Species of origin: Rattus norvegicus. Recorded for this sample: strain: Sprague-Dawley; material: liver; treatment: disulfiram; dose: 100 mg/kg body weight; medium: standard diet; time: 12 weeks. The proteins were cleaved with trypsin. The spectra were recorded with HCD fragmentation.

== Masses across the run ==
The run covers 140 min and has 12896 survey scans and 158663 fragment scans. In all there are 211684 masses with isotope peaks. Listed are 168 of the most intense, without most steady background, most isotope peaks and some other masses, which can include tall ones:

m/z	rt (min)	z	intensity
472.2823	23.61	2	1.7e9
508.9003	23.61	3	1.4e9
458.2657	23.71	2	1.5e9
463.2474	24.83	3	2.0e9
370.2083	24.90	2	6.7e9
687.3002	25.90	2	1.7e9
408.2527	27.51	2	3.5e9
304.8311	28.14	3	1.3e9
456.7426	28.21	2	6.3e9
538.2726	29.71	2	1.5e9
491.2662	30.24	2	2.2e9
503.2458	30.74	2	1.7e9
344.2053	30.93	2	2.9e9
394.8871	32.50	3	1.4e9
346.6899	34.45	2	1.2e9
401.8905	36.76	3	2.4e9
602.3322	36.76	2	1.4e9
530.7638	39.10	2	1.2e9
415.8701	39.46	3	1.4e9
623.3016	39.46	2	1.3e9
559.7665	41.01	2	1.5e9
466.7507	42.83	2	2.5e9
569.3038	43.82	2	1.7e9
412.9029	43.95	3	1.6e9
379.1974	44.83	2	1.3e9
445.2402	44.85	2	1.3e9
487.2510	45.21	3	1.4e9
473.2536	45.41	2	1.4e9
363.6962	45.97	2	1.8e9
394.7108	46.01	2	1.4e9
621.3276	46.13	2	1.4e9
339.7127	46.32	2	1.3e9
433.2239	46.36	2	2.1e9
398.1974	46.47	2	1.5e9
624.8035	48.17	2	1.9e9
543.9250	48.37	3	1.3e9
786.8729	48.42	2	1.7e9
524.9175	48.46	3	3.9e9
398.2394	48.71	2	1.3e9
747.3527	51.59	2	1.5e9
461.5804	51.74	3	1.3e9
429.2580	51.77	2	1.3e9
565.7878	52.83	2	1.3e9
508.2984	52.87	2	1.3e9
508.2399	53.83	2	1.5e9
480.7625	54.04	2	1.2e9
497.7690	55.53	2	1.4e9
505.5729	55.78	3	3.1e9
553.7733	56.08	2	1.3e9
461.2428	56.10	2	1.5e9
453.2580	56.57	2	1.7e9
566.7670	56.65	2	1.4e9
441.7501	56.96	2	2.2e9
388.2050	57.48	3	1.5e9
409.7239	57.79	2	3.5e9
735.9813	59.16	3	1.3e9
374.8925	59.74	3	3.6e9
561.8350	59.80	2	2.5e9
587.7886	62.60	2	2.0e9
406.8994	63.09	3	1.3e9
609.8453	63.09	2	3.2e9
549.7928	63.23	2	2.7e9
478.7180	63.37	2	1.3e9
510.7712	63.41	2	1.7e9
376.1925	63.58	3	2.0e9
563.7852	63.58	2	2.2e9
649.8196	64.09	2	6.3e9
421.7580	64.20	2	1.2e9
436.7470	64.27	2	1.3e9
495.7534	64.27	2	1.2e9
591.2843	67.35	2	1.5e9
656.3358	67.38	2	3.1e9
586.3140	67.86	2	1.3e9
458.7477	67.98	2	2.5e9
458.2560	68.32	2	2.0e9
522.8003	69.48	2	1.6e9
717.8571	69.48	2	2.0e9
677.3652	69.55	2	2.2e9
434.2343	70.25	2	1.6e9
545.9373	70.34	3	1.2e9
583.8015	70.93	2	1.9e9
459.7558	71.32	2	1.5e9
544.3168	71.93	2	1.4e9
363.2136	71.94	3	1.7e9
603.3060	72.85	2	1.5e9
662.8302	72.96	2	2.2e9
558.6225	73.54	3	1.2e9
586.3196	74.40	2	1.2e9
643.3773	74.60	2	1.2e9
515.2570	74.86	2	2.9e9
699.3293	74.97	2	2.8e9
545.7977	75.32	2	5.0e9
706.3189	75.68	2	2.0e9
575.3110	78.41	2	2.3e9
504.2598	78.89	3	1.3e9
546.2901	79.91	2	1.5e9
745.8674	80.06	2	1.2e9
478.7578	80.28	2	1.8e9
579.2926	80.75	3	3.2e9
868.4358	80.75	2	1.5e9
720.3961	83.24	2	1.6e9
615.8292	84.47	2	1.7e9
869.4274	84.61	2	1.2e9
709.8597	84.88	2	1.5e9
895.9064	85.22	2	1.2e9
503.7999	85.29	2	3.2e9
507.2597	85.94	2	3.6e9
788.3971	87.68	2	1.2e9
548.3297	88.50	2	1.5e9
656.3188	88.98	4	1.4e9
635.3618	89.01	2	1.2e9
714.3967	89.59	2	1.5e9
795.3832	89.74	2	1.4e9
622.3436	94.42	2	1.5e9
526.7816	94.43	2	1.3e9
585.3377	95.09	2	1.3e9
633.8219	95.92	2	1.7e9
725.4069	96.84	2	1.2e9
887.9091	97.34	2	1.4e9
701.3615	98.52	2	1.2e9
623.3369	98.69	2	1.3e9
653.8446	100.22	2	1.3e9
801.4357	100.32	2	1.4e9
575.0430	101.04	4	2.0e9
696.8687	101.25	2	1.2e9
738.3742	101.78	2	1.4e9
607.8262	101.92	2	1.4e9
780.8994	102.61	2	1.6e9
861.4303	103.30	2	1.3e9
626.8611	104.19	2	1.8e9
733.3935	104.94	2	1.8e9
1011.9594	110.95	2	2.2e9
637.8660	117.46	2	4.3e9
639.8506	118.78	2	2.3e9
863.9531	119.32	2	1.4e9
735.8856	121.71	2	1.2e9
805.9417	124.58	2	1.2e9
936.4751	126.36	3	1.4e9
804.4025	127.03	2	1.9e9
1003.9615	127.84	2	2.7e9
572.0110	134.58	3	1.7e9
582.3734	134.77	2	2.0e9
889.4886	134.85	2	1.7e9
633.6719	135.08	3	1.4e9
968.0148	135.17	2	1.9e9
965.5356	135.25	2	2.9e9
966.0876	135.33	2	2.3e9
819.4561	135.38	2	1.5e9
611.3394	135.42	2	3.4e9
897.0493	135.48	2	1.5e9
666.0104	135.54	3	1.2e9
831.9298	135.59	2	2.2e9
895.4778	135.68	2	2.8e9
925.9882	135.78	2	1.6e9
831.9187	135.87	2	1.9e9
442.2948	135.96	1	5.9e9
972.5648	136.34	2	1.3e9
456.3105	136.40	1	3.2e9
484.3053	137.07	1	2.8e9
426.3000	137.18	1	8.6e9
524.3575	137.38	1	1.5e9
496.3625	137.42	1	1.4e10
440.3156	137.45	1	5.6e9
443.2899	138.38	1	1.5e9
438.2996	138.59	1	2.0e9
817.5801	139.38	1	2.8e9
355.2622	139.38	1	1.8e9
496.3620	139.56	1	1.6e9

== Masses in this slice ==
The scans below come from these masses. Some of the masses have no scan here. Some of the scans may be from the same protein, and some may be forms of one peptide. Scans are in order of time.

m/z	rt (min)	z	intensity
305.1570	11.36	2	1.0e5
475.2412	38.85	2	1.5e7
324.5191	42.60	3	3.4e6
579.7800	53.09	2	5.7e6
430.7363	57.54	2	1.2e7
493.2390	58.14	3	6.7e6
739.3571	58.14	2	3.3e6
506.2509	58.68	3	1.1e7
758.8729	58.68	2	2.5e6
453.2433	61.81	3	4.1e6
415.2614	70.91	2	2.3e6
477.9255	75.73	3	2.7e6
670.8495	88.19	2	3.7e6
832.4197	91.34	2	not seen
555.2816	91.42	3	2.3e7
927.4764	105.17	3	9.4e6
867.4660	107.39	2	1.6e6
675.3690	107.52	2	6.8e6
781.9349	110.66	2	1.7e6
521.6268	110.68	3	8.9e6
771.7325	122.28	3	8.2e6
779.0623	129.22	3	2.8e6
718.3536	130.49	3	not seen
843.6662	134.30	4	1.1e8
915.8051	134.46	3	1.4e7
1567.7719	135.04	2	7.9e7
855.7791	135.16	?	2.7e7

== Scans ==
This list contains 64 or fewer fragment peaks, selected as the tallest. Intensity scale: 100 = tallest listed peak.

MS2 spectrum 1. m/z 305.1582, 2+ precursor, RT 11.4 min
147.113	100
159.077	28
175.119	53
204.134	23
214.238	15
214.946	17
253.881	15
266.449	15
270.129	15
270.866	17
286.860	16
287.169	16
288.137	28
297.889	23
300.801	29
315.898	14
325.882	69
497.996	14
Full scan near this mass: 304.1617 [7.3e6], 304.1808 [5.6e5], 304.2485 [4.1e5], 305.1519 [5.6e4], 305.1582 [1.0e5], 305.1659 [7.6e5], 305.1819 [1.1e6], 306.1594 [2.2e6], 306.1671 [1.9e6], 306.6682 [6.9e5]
Ions assigned: -
Putative IDs: no peptide assigned

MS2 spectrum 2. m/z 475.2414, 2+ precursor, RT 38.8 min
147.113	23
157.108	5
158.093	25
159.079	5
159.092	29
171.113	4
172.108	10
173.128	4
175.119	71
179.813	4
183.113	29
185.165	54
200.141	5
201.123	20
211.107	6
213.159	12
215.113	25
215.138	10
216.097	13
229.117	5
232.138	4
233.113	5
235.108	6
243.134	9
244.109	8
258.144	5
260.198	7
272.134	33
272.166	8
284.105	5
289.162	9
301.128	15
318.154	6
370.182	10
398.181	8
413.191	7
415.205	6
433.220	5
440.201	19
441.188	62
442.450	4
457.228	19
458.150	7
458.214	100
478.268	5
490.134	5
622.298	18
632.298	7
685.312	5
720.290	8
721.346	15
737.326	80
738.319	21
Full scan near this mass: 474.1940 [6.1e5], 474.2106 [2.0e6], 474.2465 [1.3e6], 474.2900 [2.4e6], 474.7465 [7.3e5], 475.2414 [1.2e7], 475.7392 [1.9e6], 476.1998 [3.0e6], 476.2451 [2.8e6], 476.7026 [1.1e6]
Ions assigned: 175.119 [y1], 622.298 [y6], 737.326 [y7], 213.159 [b2], 157.108 [y1-H2O], 158.093 [y1-NH3], 720.290 [y7-NH3], 185.165 [a2]
Putative IDs:
  VIDGATMSR (40%)
  VLDEFGNR (20%)
The evidence is split between these peptides.
Protein: Dihydrolipoamide acetyltransferase component of pyruvate dehydrogenase complex (Dbt, F7EMY8), if the peptide is right

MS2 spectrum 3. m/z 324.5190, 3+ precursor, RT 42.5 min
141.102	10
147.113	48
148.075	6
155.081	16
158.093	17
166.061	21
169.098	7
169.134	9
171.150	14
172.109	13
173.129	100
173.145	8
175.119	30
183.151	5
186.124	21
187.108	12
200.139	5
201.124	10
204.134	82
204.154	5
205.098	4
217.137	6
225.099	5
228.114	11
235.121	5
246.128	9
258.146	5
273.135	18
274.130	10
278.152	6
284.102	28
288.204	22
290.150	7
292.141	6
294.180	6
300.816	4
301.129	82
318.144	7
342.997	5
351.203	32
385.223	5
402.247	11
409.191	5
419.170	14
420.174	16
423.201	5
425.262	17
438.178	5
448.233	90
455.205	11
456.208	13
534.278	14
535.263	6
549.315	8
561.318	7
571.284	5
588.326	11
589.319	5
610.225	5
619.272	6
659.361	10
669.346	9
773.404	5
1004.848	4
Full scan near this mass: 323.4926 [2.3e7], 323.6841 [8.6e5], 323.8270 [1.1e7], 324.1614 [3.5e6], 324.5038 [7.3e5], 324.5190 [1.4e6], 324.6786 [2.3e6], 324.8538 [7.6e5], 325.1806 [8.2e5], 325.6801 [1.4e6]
Ions assigned: 175.119 [y1], 288.204 [y2], 425.262 [y3], 588.326 [y4], 659.361 [y5], 773.404 [y6], 158.093 [y1-NH3], 171.150 [a2]
Putative IDs:
  VVNAYHLR (90%)
Protein: 5'-AMP-activated protein kinase catalytic subunit alpha-2 (Prkaa2, Q09137)

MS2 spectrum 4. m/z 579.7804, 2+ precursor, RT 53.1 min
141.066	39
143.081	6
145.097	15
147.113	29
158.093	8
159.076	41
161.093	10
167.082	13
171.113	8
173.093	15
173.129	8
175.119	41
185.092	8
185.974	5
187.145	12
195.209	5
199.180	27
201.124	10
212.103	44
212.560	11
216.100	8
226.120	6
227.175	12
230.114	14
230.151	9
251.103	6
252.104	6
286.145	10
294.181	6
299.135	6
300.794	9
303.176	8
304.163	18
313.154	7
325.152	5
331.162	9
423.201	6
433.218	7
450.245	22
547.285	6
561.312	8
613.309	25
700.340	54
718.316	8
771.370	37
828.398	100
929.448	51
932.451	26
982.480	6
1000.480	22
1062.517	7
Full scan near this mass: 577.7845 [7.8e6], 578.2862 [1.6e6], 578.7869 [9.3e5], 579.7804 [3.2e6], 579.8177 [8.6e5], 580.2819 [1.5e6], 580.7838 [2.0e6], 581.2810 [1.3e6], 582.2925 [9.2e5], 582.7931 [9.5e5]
Ions assigned: 175.119 [y1], 303.176 [y2], 450.245 [y3], 613.309 [y4], 700.340 [y5], 771.370 [y6], 828.398 [y7], 929.448 [y8], 1000.480 [y9], 159.076 [b2], 230.114 [b3], 331.162 [b4], 158.093 [y1-NH3], 433.218 [y3-NH3], 982.480 [y9-H2O], 141.066 [b2-H2O], 212.103 [b3-H2O], 313.154 [b4-H2O], 145.097 [internal TA-CO], 173.093 [internal TA], 216.100 [internal GAS], 251.103 [internal SY]
Putative IDs:
  GTATGASYFQR (99%)
Protein: Transmembrane protein 254 (Tmem254, Q5U220)

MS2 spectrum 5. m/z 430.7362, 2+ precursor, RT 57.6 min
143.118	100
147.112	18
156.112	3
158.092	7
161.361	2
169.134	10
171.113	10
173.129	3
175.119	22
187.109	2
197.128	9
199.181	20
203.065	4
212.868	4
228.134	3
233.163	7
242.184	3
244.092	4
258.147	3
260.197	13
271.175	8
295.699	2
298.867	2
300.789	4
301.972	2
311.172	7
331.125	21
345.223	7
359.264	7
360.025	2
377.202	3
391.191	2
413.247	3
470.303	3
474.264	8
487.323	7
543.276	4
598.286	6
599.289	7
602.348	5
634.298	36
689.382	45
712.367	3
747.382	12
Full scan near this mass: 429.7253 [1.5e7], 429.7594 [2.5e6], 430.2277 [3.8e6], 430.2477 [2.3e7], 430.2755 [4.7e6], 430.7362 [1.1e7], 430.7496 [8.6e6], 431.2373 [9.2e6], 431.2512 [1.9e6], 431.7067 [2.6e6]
Ions assigned: 175.119 [y1], 345.223 [y3], 474.264 [y4], 634.298 [y5], 747.382 [y6], 158.092 [y1-NH3], 271.175 [y2-NH3], 199.181 [a2]
Putative IDs:
  LLC(cam)EGLR (90%)
Protein: Ribonuclease inhibitor (Rnh1, P29315)

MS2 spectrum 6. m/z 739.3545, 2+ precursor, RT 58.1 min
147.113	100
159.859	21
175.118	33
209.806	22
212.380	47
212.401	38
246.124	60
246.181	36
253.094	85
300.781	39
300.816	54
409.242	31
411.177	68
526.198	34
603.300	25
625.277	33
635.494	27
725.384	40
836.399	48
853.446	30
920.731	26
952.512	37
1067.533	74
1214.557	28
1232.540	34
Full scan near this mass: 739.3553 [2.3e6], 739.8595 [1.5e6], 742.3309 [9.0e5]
Ions assigned: 147.113 [y1], 246.181 [y2], 409.242 [y3], 725.384 [y7], 853.446 [y8], 952.512 [y9], 1067.533 [y10], 411.177 [b3], 526.198 [b4], 625.277 [b5], 1232.540 [b11], 836.399 [y8-NH3], 246.124 [a2], 253.094 [internal HD]
Putative IDs:
  SWHDVQGSTAYVK (99%)
Protein: Tumor protein D54 (Tpd52l2, Q6PCT3)

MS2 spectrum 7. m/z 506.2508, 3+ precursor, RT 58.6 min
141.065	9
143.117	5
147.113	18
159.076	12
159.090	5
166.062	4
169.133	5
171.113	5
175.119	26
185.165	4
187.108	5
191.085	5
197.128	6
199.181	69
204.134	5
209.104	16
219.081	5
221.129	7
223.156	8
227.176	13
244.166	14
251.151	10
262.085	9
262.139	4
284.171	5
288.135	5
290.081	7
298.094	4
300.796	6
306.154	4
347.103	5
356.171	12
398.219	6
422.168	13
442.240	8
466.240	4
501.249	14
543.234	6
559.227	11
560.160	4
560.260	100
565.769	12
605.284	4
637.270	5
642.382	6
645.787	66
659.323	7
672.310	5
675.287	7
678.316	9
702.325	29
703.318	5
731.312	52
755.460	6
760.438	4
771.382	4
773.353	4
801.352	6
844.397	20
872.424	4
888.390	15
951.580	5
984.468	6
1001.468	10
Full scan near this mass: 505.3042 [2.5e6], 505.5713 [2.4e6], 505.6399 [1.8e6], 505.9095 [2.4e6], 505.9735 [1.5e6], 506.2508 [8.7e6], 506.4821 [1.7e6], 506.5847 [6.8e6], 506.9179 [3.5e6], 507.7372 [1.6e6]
Ions assigned: 175.119 [y1], 560.260 [y4], 675.287 [y5], 501.249 [y8^2], 565.769 [y9^2], 645.787 [y10^2], 702.325 [y11^2], 227.176 [b2], 543.234 [y4-NH3], 984.468 [y8-NH3], 637.270 [y10-NH3^2], 199.181 [a2], 143.117 [internal GL-CO], 171.113 [internal GL], 262.085 [internal C(cam)E-CO], 290.081 [internal C(cam)E], 347.103 [internal C(cam)EG], 442.240 [internal GLRD]
Putative IDs:
  LLC(cam)EGLRDPQC(cam)R (99%)
Protein: Ribonuclease inhibitor (Rnh1, P29315)
Looks chimeric with: GTFAHLSELHC(cam)DK, charge 3, m/z 505.57; its peaks: 147.113 [y1], 159.076 [b2], 262.139 [y2], 422.168 [y3], 559.227 [y4], 672.310 [y5], 801.352 [y6], 888.390 [y7], 1001.468 [y8]

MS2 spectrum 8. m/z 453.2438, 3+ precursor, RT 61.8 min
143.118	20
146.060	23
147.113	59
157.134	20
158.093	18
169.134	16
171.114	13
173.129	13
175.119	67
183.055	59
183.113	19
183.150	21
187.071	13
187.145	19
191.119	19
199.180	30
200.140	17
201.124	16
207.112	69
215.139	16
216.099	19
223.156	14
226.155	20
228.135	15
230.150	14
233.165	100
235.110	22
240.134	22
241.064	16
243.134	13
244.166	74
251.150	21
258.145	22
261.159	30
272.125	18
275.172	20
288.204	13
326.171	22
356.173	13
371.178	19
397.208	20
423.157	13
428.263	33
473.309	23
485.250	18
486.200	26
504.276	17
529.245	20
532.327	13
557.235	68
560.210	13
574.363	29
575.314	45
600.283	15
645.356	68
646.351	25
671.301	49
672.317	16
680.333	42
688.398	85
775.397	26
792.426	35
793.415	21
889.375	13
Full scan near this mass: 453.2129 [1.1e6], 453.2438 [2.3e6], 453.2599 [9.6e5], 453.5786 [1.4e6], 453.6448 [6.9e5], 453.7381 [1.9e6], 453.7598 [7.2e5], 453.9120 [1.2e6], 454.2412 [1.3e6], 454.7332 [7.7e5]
Ions assigned: 147.113 [y1], 244.166 [y2], 473.309 [y4], 574.363 [y5], 688.398 [y6], 371.178 [b3], 486.200 [b4], 557.235 [b5], 226.155 [y2-H2O], 529.245 [a5], 326.171 [internal PLD], 397.208 [internal PLDA]
Putative IDs:
  C(cam)PLDALNTTKPK (99%)
Protein: 5'-AMP-activated protein kinase catalytic subunit alpha-2 (Prkaa2, Q09137)

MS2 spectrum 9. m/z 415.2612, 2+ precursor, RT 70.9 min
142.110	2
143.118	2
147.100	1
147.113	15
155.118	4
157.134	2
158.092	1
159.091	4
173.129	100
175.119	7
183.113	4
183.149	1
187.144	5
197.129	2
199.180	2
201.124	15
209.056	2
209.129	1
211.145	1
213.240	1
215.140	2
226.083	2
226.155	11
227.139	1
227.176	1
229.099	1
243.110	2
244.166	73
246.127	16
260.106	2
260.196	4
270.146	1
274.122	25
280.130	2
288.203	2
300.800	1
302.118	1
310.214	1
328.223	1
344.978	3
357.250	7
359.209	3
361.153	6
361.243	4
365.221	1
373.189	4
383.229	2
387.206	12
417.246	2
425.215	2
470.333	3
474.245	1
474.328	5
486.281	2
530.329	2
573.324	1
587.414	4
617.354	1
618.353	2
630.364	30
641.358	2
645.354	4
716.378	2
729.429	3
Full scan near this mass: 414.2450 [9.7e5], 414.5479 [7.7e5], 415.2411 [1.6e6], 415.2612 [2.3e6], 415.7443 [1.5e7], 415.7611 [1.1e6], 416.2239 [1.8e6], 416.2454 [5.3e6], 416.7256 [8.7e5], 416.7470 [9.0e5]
Ions assigned: 147.113 [y1], 260.196 [y2], 361.243 [y3], 474.328 [y4], 587.414 [y5], 243.110 [b2], 226.083 [b2-NH3]
Putative IDs:
  NQLLTLK (70%)
Protein: Tubulin-specific chaperone E (Tbce, Q5FVQ9), if the peptide is right

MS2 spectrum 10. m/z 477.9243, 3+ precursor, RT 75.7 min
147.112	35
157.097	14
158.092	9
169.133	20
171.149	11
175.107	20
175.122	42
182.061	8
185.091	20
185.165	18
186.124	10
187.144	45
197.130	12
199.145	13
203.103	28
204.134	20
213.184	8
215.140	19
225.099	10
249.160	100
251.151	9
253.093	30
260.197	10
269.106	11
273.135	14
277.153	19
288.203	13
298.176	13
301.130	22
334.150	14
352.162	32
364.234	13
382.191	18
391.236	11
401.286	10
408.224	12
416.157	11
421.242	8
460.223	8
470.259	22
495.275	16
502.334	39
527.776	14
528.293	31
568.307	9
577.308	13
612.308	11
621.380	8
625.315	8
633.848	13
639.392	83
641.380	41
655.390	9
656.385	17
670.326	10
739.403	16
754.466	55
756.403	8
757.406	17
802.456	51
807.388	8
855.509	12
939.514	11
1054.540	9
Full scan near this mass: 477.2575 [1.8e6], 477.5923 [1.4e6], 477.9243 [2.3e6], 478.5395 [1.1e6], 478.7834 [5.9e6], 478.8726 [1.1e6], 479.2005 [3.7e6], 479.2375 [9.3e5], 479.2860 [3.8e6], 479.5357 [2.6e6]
Ions assigned: 288.203 [y2], 401.286 [y3], 502.334 [y4], 639.392 [y5], 802.456 [y6], 939.514 [y7], 470.259 [y7^2], 1054.540 [y8], 527.776 [y8^2], 577.308 [y9^2], 633.848 [y10^2], 277.153 [b2], 158.092 [y1-NH3], 621.380 [y5-H2O], 568.307 [y9-H2O^2], 249.160 [a2], 352.162 [internal VDH], 416.157 [internal DHY]
Putative IDs:
  YLVDHYHTLLR picked at isotope +2 (99%)
Protein: Transmembrane protein 254 (Tmem254, Q5U220)

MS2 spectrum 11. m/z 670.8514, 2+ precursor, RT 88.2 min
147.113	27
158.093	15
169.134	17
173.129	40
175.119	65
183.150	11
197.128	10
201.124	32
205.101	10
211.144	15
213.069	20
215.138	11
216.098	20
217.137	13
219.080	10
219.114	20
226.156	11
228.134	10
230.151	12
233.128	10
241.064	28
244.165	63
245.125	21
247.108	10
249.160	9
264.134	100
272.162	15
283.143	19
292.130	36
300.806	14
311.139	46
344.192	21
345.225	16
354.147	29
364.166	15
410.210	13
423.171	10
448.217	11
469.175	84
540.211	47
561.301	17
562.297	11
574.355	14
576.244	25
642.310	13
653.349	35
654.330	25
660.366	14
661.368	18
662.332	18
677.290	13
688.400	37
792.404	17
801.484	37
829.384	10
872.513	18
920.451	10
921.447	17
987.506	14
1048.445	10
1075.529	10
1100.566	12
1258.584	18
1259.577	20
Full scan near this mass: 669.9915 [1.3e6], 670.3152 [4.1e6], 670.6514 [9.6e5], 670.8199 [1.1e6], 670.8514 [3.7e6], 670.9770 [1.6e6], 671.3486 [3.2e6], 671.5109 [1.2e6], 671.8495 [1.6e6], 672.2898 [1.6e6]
Against scan 8, this peptide measures about 17.02 Da lighter. Shared peaks include scan 8's y1, y2, y5 and y6. Shifted by that mass: scan 8's b3 to 354.147, b4 to 469.175, b5 to 540.211.
Ions assigned: 147.113 [y1], 244.165 [y2], 574.355 [y5], 688.400 [y6], 801.484 [y7], 872.513 [y8], 241.064 [b2], 354.147 [b3], 469.175 [b4], 540.211 [b5], 226.156 [y2-H2O], 213.069 [a2], 662.332 [precursor-NH3^2]
Putative IDs:
  C(pyrocam)PLDALNTTKPK (75%)
Protein: 5'-AMP-activated protein kinase catalytic subunit alpha-2 (Prkaa2, Q09137), if the peptide is right

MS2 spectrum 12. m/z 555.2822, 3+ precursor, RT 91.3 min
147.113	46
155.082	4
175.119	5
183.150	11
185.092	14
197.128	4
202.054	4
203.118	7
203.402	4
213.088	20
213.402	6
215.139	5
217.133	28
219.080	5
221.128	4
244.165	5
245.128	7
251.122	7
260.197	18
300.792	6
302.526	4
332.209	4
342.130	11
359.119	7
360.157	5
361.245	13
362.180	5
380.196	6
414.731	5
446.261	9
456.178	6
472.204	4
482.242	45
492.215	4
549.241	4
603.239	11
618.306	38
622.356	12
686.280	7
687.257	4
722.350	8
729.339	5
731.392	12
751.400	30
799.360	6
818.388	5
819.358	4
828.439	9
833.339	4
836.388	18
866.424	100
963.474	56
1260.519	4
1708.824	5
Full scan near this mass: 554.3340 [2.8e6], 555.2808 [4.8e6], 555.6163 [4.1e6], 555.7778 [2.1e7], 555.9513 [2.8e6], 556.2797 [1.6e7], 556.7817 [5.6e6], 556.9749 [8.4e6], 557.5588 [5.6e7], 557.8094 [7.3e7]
Ions assigned: 147.113 [y1], 260.197 [y2], 446.261 [y4], 618.306 [y6], 731.392 [y7], 828.439 [y8], 414.731 [y8^2], 380.196 [b3], 722.350 [b6], 836.388 [b7], 362.180 [b3-H2O], 818.388 [b7-H2O], 819.358 [b7-NH3], 215.139 [a2], 359.119 [internal GDEG]
Putative IDs:
  ELHLNDNPLGDEGLK (99%)
Protein: Ribonuclease inhibitor (Rnh1, P29315)
Looks chimeric with: FPDENFTLK, charge 2, m/z 555.78; its peaks: 245.128 [b2], 360.157 [b3], 361.245 [y3], 603.239 [b5], 622.356 [y5], 751.400 [y6], 866.424 [y7], 963.474 [y8]

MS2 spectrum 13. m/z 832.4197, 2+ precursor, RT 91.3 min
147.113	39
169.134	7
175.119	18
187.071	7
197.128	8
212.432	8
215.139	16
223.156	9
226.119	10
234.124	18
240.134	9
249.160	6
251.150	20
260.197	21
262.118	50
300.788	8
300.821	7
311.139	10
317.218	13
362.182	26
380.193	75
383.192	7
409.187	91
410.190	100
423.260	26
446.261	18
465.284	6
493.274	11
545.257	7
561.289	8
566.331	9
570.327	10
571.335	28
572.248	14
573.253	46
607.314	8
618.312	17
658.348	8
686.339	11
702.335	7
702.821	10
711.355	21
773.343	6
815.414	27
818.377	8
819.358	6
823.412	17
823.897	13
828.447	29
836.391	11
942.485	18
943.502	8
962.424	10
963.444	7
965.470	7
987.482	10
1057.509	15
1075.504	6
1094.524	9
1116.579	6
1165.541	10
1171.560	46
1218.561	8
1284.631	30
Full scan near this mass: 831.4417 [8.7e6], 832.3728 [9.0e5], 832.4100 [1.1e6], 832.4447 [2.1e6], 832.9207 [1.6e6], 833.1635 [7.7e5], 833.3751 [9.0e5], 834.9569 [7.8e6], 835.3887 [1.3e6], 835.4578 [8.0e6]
Same neutral mass as scan 12, in a different charge state and at about the same time. The peaks in common include scan 12's b3, b7, y1, y2, y4, y6 and y8.
Ions assigned: 147.113 [y1], 260.197 [y2], 317.218 [y3], 446.261 [y4], 561.289 [y5], 618.312 [y6], 828.447 [y8], 942.485 [y9], 1057.509 [y10], 1171.560 [y11], 1284.631 [y12], 711.355 [y13^2], 380.193 [b3], 493.274 [b4], 607.314 [b5], 836.391 [b7], 702.821 [b13^2], 362.182 [b3-H2O], 818.377 [b7-H2O], 819.358 [b7-NH3], 215.139 [a2], 465.284 [a4], 823.412 [precursor-H2O^2], 823.897 [precursor-NH3^2], 187.071 [internal EG], 223.156 [internal LH-CO], 251.150 [internal LH], 383.192 [internal PLGD]
Putative IDs:
  ELHLNDNPLGDEGLK (99%)
Protein: Ribonuclease inhibitor (Rnh1, P29315)

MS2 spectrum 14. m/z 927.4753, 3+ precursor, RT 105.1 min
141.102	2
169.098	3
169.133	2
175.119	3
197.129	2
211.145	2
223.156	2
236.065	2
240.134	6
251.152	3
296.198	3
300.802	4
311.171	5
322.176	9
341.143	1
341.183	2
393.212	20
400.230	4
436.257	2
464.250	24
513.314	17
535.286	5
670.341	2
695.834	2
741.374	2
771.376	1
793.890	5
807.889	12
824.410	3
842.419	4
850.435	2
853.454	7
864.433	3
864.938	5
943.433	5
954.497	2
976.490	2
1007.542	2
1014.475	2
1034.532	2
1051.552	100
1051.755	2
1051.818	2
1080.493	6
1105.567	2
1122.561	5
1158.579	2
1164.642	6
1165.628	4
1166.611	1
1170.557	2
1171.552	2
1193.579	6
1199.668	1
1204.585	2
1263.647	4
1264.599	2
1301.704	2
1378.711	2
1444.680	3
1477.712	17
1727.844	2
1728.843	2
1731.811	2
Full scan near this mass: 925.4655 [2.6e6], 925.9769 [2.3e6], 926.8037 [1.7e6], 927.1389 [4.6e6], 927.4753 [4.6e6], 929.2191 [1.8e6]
Ions assigned: -
Putative IDs: no peptide assigned

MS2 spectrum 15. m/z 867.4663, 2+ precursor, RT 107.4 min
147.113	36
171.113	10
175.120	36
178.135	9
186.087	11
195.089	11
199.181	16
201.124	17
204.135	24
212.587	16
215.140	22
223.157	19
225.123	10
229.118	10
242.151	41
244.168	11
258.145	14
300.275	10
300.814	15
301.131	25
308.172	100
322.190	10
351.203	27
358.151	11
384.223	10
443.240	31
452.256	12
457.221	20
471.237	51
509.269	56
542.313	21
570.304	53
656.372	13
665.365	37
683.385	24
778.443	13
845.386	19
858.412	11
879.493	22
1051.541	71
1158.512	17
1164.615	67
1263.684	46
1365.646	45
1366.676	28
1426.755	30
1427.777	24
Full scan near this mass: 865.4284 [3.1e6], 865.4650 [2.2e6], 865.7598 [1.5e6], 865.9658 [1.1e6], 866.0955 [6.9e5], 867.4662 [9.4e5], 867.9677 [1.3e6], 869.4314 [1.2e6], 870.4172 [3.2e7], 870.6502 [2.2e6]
Ions assigned: 147.113 [y1], 204.135 [y2], 351.203 [y3], 452.256 [y4], 509.269 [y5], 665.365 [y7], 778.443 [y8], 879.493 [y9], 1051.541 [y11], 1164.615 [y12], 1263.684 [y13], 1426.755 [y14], 171.113 [b2], 308.172 [b3], 471.237 [b4], 570.304 [b5], 683.385 [b6], 443.240 [a4], 195.089 [internal GH], 215.140 [internal TL], 258.145 [internal VGT], 301.131 [internal HY], 358.151 [internal GHY], 457.221 [internal GHYV]
Putative IDs:
  IGHYVLGDTLGVGTFGK (99%)
Protein: 5'-AMP-activated protein kinase catalytic subunit alpha-2 (Prkaa2, Q09137)

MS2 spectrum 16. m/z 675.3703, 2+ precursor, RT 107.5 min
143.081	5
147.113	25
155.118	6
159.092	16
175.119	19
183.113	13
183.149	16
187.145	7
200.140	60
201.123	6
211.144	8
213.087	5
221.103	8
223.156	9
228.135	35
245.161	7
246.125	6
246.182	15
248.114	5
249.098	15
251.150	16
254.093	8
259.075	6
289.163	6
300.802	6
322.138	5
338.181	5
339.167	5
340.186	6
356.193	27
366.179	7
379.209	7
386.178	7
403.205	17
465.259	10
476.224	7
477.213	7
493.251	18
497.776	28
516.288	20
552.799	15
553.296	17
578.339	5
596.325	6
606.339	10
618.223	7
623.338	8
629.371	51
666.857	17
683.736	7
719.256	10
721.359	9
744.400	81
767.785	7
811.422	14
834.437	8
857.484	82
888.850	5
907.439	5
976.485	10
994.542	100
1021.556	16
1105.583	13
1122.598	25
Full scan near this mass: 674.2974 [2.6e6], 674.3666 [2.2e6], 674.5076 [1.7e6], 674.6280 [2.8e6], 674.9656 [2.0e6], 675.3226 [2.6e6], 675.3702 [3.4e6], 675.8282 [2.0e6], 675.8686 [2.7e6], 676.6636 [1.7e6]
Ions assigned: 175.119 [y1], 289.163 [y2], 403.205 [y3], 516.288 [y4], 629.371 [y5], 744.400 [y6], 857.484 [y7], 994.542 [y8], 497.776 [y8^2], 1122.598 [y9], 228.135 [b2], 356.193 [b3], 493.251 [b4], 606.339 [b5], 721.359 [b6], 834.437 [b7], 386.178 [y3-NH3], 1105.583 [y9-NH3], 552.799 [y9-H2O^2], 553.296 [y9-NH3^2], 338.181 [b3-H2O], 339.167 [b3-NH3], 476.224 [b4-NH3], 465.259 [b8-H2O^2], 200.140 [a2], 578.339 [a5], 666.857 [precursor-NH3^2], 223.156 [internal HL-CO], 251.150 [internal HL], 366.179 [internal HLD], 379.209 [internal LQH]
Putative IDs:
  NLQHLDLLNNR (99%)
Protein: Leucine-rich repeat-containing protein 59 (Lrrc59, Q5RJR8)

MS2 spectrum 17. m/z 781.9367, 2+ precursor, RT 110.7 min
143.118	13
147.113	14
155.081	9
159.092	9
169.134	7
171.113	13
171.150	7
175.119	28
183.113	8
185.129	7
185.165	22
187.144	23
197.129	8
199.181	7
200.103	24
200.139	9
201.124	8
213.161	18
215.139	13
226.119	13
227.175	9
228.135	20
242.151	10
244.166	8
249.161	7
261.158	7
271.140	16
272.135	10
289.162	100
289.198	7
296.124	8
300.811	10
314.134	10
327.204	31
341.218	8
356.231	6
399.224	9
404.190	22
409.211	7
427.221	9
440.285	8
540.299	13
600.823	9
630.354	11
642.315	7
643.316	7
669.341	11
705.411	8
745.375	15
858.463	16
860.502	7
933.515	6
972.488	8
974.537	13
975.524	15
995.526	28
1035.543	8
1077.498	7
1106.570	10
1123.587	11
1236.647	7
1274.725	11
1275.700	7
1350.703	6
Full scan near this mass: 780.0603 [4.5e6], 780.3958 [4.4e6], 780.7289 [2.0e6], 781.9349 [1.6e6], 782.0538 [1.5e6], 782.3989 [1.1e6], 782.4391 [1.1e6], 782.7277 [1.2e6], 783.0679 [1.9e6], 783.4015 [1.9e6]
Ions assigned: 175.119 [y1], 289.162 [y2], 404.190 [y3], 630.354 [y5], 745.375 [y6], 858.463 [y7], 995.526 [y8], 1123.587 [y9], 1236.647 [y10], 1350.703 [y11], 213.161 [b2], 327.204 [b3], 440.285 [b4], 705.411 [b6], 933.515 [b8], 1274.725 [b11], 272.135 [y2-NH3], 1106.570 [y9-NH3], 185.165 [a2], 199.181 [internal LL-CO], 200.139 [internal NL-CO], 227.175 [internal LL], 228.135 [internal NL], 242.151 [internal LQ]
Putative IDs:
  LVNLQHLDLLN(deam)NR (99%)
Protein: Leucine-rich repeat-containing protein 59 (Lrrc59, Q5RJR8)

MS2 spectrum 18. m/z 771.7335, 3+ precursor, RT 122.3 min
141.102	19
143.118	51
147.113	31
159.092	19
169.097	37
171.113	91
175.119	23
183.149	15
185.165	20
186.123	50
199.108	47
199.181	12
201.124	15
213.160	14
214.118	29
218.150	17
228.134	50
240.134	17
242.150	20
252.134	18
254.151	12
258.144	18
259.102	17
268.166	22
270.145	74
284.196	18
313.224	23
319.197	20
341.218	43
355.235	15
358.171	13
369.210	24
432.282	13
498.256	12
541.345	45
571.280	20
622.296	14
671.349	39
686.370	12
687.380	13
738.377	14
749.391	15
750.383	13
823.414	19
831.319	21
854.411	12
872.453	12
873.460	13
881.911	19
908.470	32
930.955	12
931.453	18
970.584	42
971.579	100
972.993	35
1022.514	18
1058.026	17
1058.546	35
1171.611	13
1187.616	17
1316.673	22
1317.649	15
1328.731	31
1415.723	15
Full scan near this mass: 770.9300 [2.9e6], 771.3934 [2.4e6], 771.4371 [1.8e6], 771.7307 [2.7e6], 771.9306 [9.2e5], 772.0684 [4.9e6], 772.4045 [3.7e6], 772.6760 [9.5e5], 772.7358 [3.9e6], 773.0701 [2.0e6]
Ions assigned: 147.113 [y1], 218.150 [y2], 1187.616 [y10], 1316.673 [y11], 1415.723 [y12], 823.414 [y14^2], 908.470 [y16^2], 972.993 [y17^2], 1022.514 [y18^2], 1058.026 [y19^2], 199.108 [b2], 270.145 [b3], 369.210 [b4], 498.256 [b5], 201.124 [y2-NH3], 313.224 [y3-H2O], 252.134 [b3-H2O], 171.113 [a2], 242.150 [a3], 341.218 [a4], 268.166 [internal PAV]
Putative IDs:
  TPAVEGLTEVEEEELRAELAK (99%)
Protein: Tumor protein D54 (Tpd52l2, Q6PCT3)

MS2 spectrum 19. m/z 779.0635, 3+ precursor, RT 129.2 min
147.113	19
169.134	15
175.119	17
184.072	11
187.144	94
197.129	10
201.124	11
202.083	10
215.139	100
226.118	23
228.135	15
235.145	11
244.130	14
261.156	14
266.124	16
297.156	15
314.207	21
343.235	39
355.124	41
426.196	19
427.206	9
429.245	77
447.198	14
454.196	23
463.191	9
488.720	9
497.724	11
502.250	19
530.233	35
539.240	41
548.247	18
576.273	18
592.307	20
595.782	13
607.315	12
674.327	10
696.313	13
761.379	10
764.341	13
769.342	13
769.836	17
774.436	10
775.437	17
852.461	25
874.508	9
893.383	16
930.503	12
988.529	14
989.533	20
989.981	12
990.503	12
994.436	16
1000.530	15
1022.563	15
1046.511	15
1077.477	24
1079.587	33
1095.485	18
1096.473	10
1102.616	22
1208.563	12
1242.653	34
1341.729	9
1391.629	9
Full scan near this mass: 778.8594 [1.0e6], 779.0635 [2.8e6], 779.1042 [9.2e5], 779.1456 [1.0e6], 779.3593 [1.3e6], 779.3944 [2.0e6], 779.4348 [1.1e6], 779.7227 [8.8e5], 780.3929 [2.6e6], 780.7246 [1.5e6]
Ions assigned: 147.113 [y1], 343.235 [y3], 1000.530 [y9], 989.981 [y18^2], 1046.511 [y19^2], 244.130 [b2], 769.342 [b14^2], 592.307 [y11-NH3^2], 226.118 [b2-H2O]
Putative IDs:
  DKLDGNELDLSLSDLNEVPVK + a sodium ion in place of a proton (+21.982 Da) (site open) (30%)
Protein: Leucine-rich repeat-containing protein 59 (Lrrc59, Q5RJR8), if the peptide is right

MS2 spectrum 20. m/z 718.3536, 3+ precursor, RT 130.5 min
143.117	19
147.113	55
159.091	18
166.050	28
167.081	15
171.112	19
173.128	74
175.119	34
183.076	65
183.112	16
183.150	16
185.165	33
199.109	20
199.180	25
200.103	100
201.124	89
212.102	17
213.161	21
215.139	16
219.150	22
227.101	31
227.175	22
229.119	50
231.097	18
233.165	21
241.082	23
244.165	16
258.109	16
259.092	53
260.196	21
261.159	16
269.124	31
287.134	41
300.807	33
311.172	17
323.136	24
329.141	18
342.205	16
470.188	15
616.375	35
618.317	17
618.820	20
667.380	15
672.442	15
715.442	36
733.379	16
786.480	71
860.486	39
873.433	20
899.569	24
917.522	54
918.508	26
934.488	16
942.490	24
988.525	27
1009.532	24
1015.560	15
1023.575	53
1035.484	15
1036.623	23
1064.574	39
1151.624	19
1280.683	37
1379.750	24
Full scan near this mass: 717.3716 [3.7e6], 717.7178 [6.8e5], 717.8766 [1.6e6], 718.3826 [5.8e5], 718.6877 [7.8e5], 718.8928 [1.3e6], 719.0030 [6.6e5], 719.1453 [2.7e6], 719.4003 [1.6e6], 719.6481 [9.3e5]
Ions assigned: -
Putative IDs: no confident match

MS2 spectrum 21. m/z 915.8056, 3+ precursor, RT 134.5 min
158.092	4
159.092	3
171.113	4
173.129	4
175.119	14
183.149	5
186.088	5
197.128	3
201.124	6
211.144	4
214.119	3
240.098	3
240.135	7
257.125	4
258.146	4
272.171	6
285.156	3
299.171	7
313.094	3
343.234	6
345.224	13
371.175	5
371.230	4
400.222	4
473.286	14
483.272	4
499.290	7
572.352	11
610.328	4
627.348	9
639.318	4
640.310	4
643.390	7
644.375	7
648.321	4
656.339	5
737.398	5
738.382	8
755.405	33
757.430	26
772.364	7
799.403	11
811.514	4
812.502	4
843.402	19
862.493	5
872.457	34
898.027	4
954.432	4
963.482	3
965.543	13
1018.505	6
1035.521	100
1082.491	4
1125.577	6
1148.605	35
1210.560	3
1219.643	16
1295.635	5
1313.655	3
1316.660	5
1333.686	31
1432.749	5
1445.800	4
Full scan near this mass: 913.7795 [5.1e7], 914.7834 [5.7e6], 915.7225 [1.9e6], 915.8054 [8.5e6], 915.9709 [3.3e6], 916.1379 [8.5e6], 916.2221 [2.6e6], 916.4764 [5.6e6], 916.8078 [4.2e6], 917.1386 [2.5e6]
Ions assigned: 175.119 [y1], 345.224 [y3], 473.286 [y4], 572.352 [y5], 643.390 [y6], 757.430 [y7], 872.457 [y8], 1035.521 [y9], 1148.605 [y10], 1219.643 [y11], 610.328 [y11^2], 1333.686 [y12], 1432.749 [y13], 201.124 [b2], 258.146 [b3], 371.230 [b4], 499.290 [b5], 627.348 [b6], 755.405 [b7], 965.543 [b9], 1125.577 [b10], 1313.655 [b12], 158.092 [y1-NH3], 1018.505 [y9-NH3], 1316.660 [y12-NH3], 240.135 [b3-H2O], 737.398 [b7-H2O], 738.382 [b7-NH3], 1295.635 [b12-H2O], 173.129 [a2], 343.234 [a4], 171.113 [internal GL], 183.149 [internal PL-CO], 186.088 [internal NA], 211.144 [internal PL], 214.119 [internal VN], 257.125 [internal QQ], 285.156 [internal VNA], 299.171 [internal GLQ], 371.175 [internal PLC(cam)], 400.222 [internal TGLQ]
Putative IDs:
  VTGLQQQPLC(cam)TSVNAIYDNAVQGLR (99%)
Protein: Leucine-rich repeat-containing protein 59 (Lrrc59, Q5RJR8)

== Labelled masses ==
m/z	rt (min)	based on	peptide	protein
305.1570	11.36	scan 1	unassigned	-
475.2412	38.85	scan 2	VIDGATMSR (only a guess)	Dbt, if the peptide is right
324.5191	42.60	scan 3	VVNAYHLR	Prkaa2
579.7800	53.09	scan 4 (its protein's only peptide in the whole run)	GTATGASYFQR	Tmem254 (rests on one peptide)
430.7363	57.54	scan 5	LLC(cam)EGLR	Rnh1
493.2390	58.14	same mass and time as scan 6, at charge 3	SWHDVQGSTAYVK	Tpd52l2
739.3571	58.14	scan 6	SWHDVQGSTAYVK	Tpd52l2
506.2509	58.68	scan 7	LLC(cam)EGLRDPQC(cam)R	Rnh1
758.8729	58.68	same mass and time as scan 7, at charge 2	LLC(cam)EGLRDPQC(cam)R	Rnh1
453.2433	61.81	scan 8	C(cam)PLDALNTTKPK	Prkaa2
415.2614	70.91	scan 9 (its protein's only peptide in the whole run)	NQLLTLK (uncertain)	Tbce, if the peptide is right (rests on one peptide)
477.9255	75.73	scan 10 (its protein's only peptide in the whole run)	YLVDHYHTLLR picked at isotope +2	Tmem254 (rests on one peptide)
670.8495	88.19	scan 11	C(pyrocam)PLDALNTTKPK (uncertain)	Prkaa2, if the peptide is right
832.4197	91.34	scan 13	ELHLNDNPLGDEGLK	Rnh1
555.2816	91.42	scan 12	ELHLNDNPLGDEGLK	Rnh1
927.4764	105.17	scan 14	unassigned	-
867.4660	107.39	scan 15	IGHYVLGDTLGVGTFGK	Prkaa2
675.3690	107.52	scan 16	NLQHLDLLNNR	Lrrc59
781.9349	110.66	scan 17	LVNLQHLDLLN(deam)NR	Lrrc59
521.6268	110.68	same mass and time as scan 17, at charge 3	LVNLQHLDLLN(deam)NR	Lrrc59
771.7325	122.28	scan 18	TPAVEGLTEVEEEELRAELAK	Tpd52l2
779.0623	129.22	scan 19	DKLDGNELDLSLSDLNEVPVK with a sodium ion in place of a proton (+21.982 Da) (unlocalised) (only a guess)	Lrrc59, if the peptide is right
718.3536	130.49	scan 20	unassigned	-
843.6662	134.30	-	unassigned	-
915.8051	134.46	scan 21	VTGLQQQPLC(cam)TSVNAIYDNAVQGLR	Lrrc59
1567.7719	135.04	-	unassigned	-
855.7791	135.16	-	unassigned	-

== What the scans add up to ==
- Scans 3, 8 and 15: 3 peptides of 5'-AMP-activated protein kinase catalytic subunit alpha-2 (Prkaa2, Q09137). These scans cover residues 13-29, 382-393 and 432-439 of its 552 residues. Scan 11 may belong here too.
- Scans 4 and 10: 2 peptides of Transmembrane protein 254 (Tmem254, Q5U220). These scans cover residues 2-12 and 52-62 of its 123 residues.
- Scans 5, 7, 12 and 13: 3 peptides of Ribonuclease inhibitor (Rnh1, P29315). These scans cover residues 112-138 of its 456 residues.
- Scans 6 and 18: 2 peptides of Tumor protein D54 (Tpd52l2, Q6PCT3). These scans cover residues 35-55 and 96-108 of its 220 residues.
- Scans 16, 17 and 21: 3 peptides of Leucine-rich repeat-containing protein 59 (Lrrc59, Q5RJR8). These scans cover residues 84-96 and 268-292 of its 307 residues. Scan 19 may belong here too.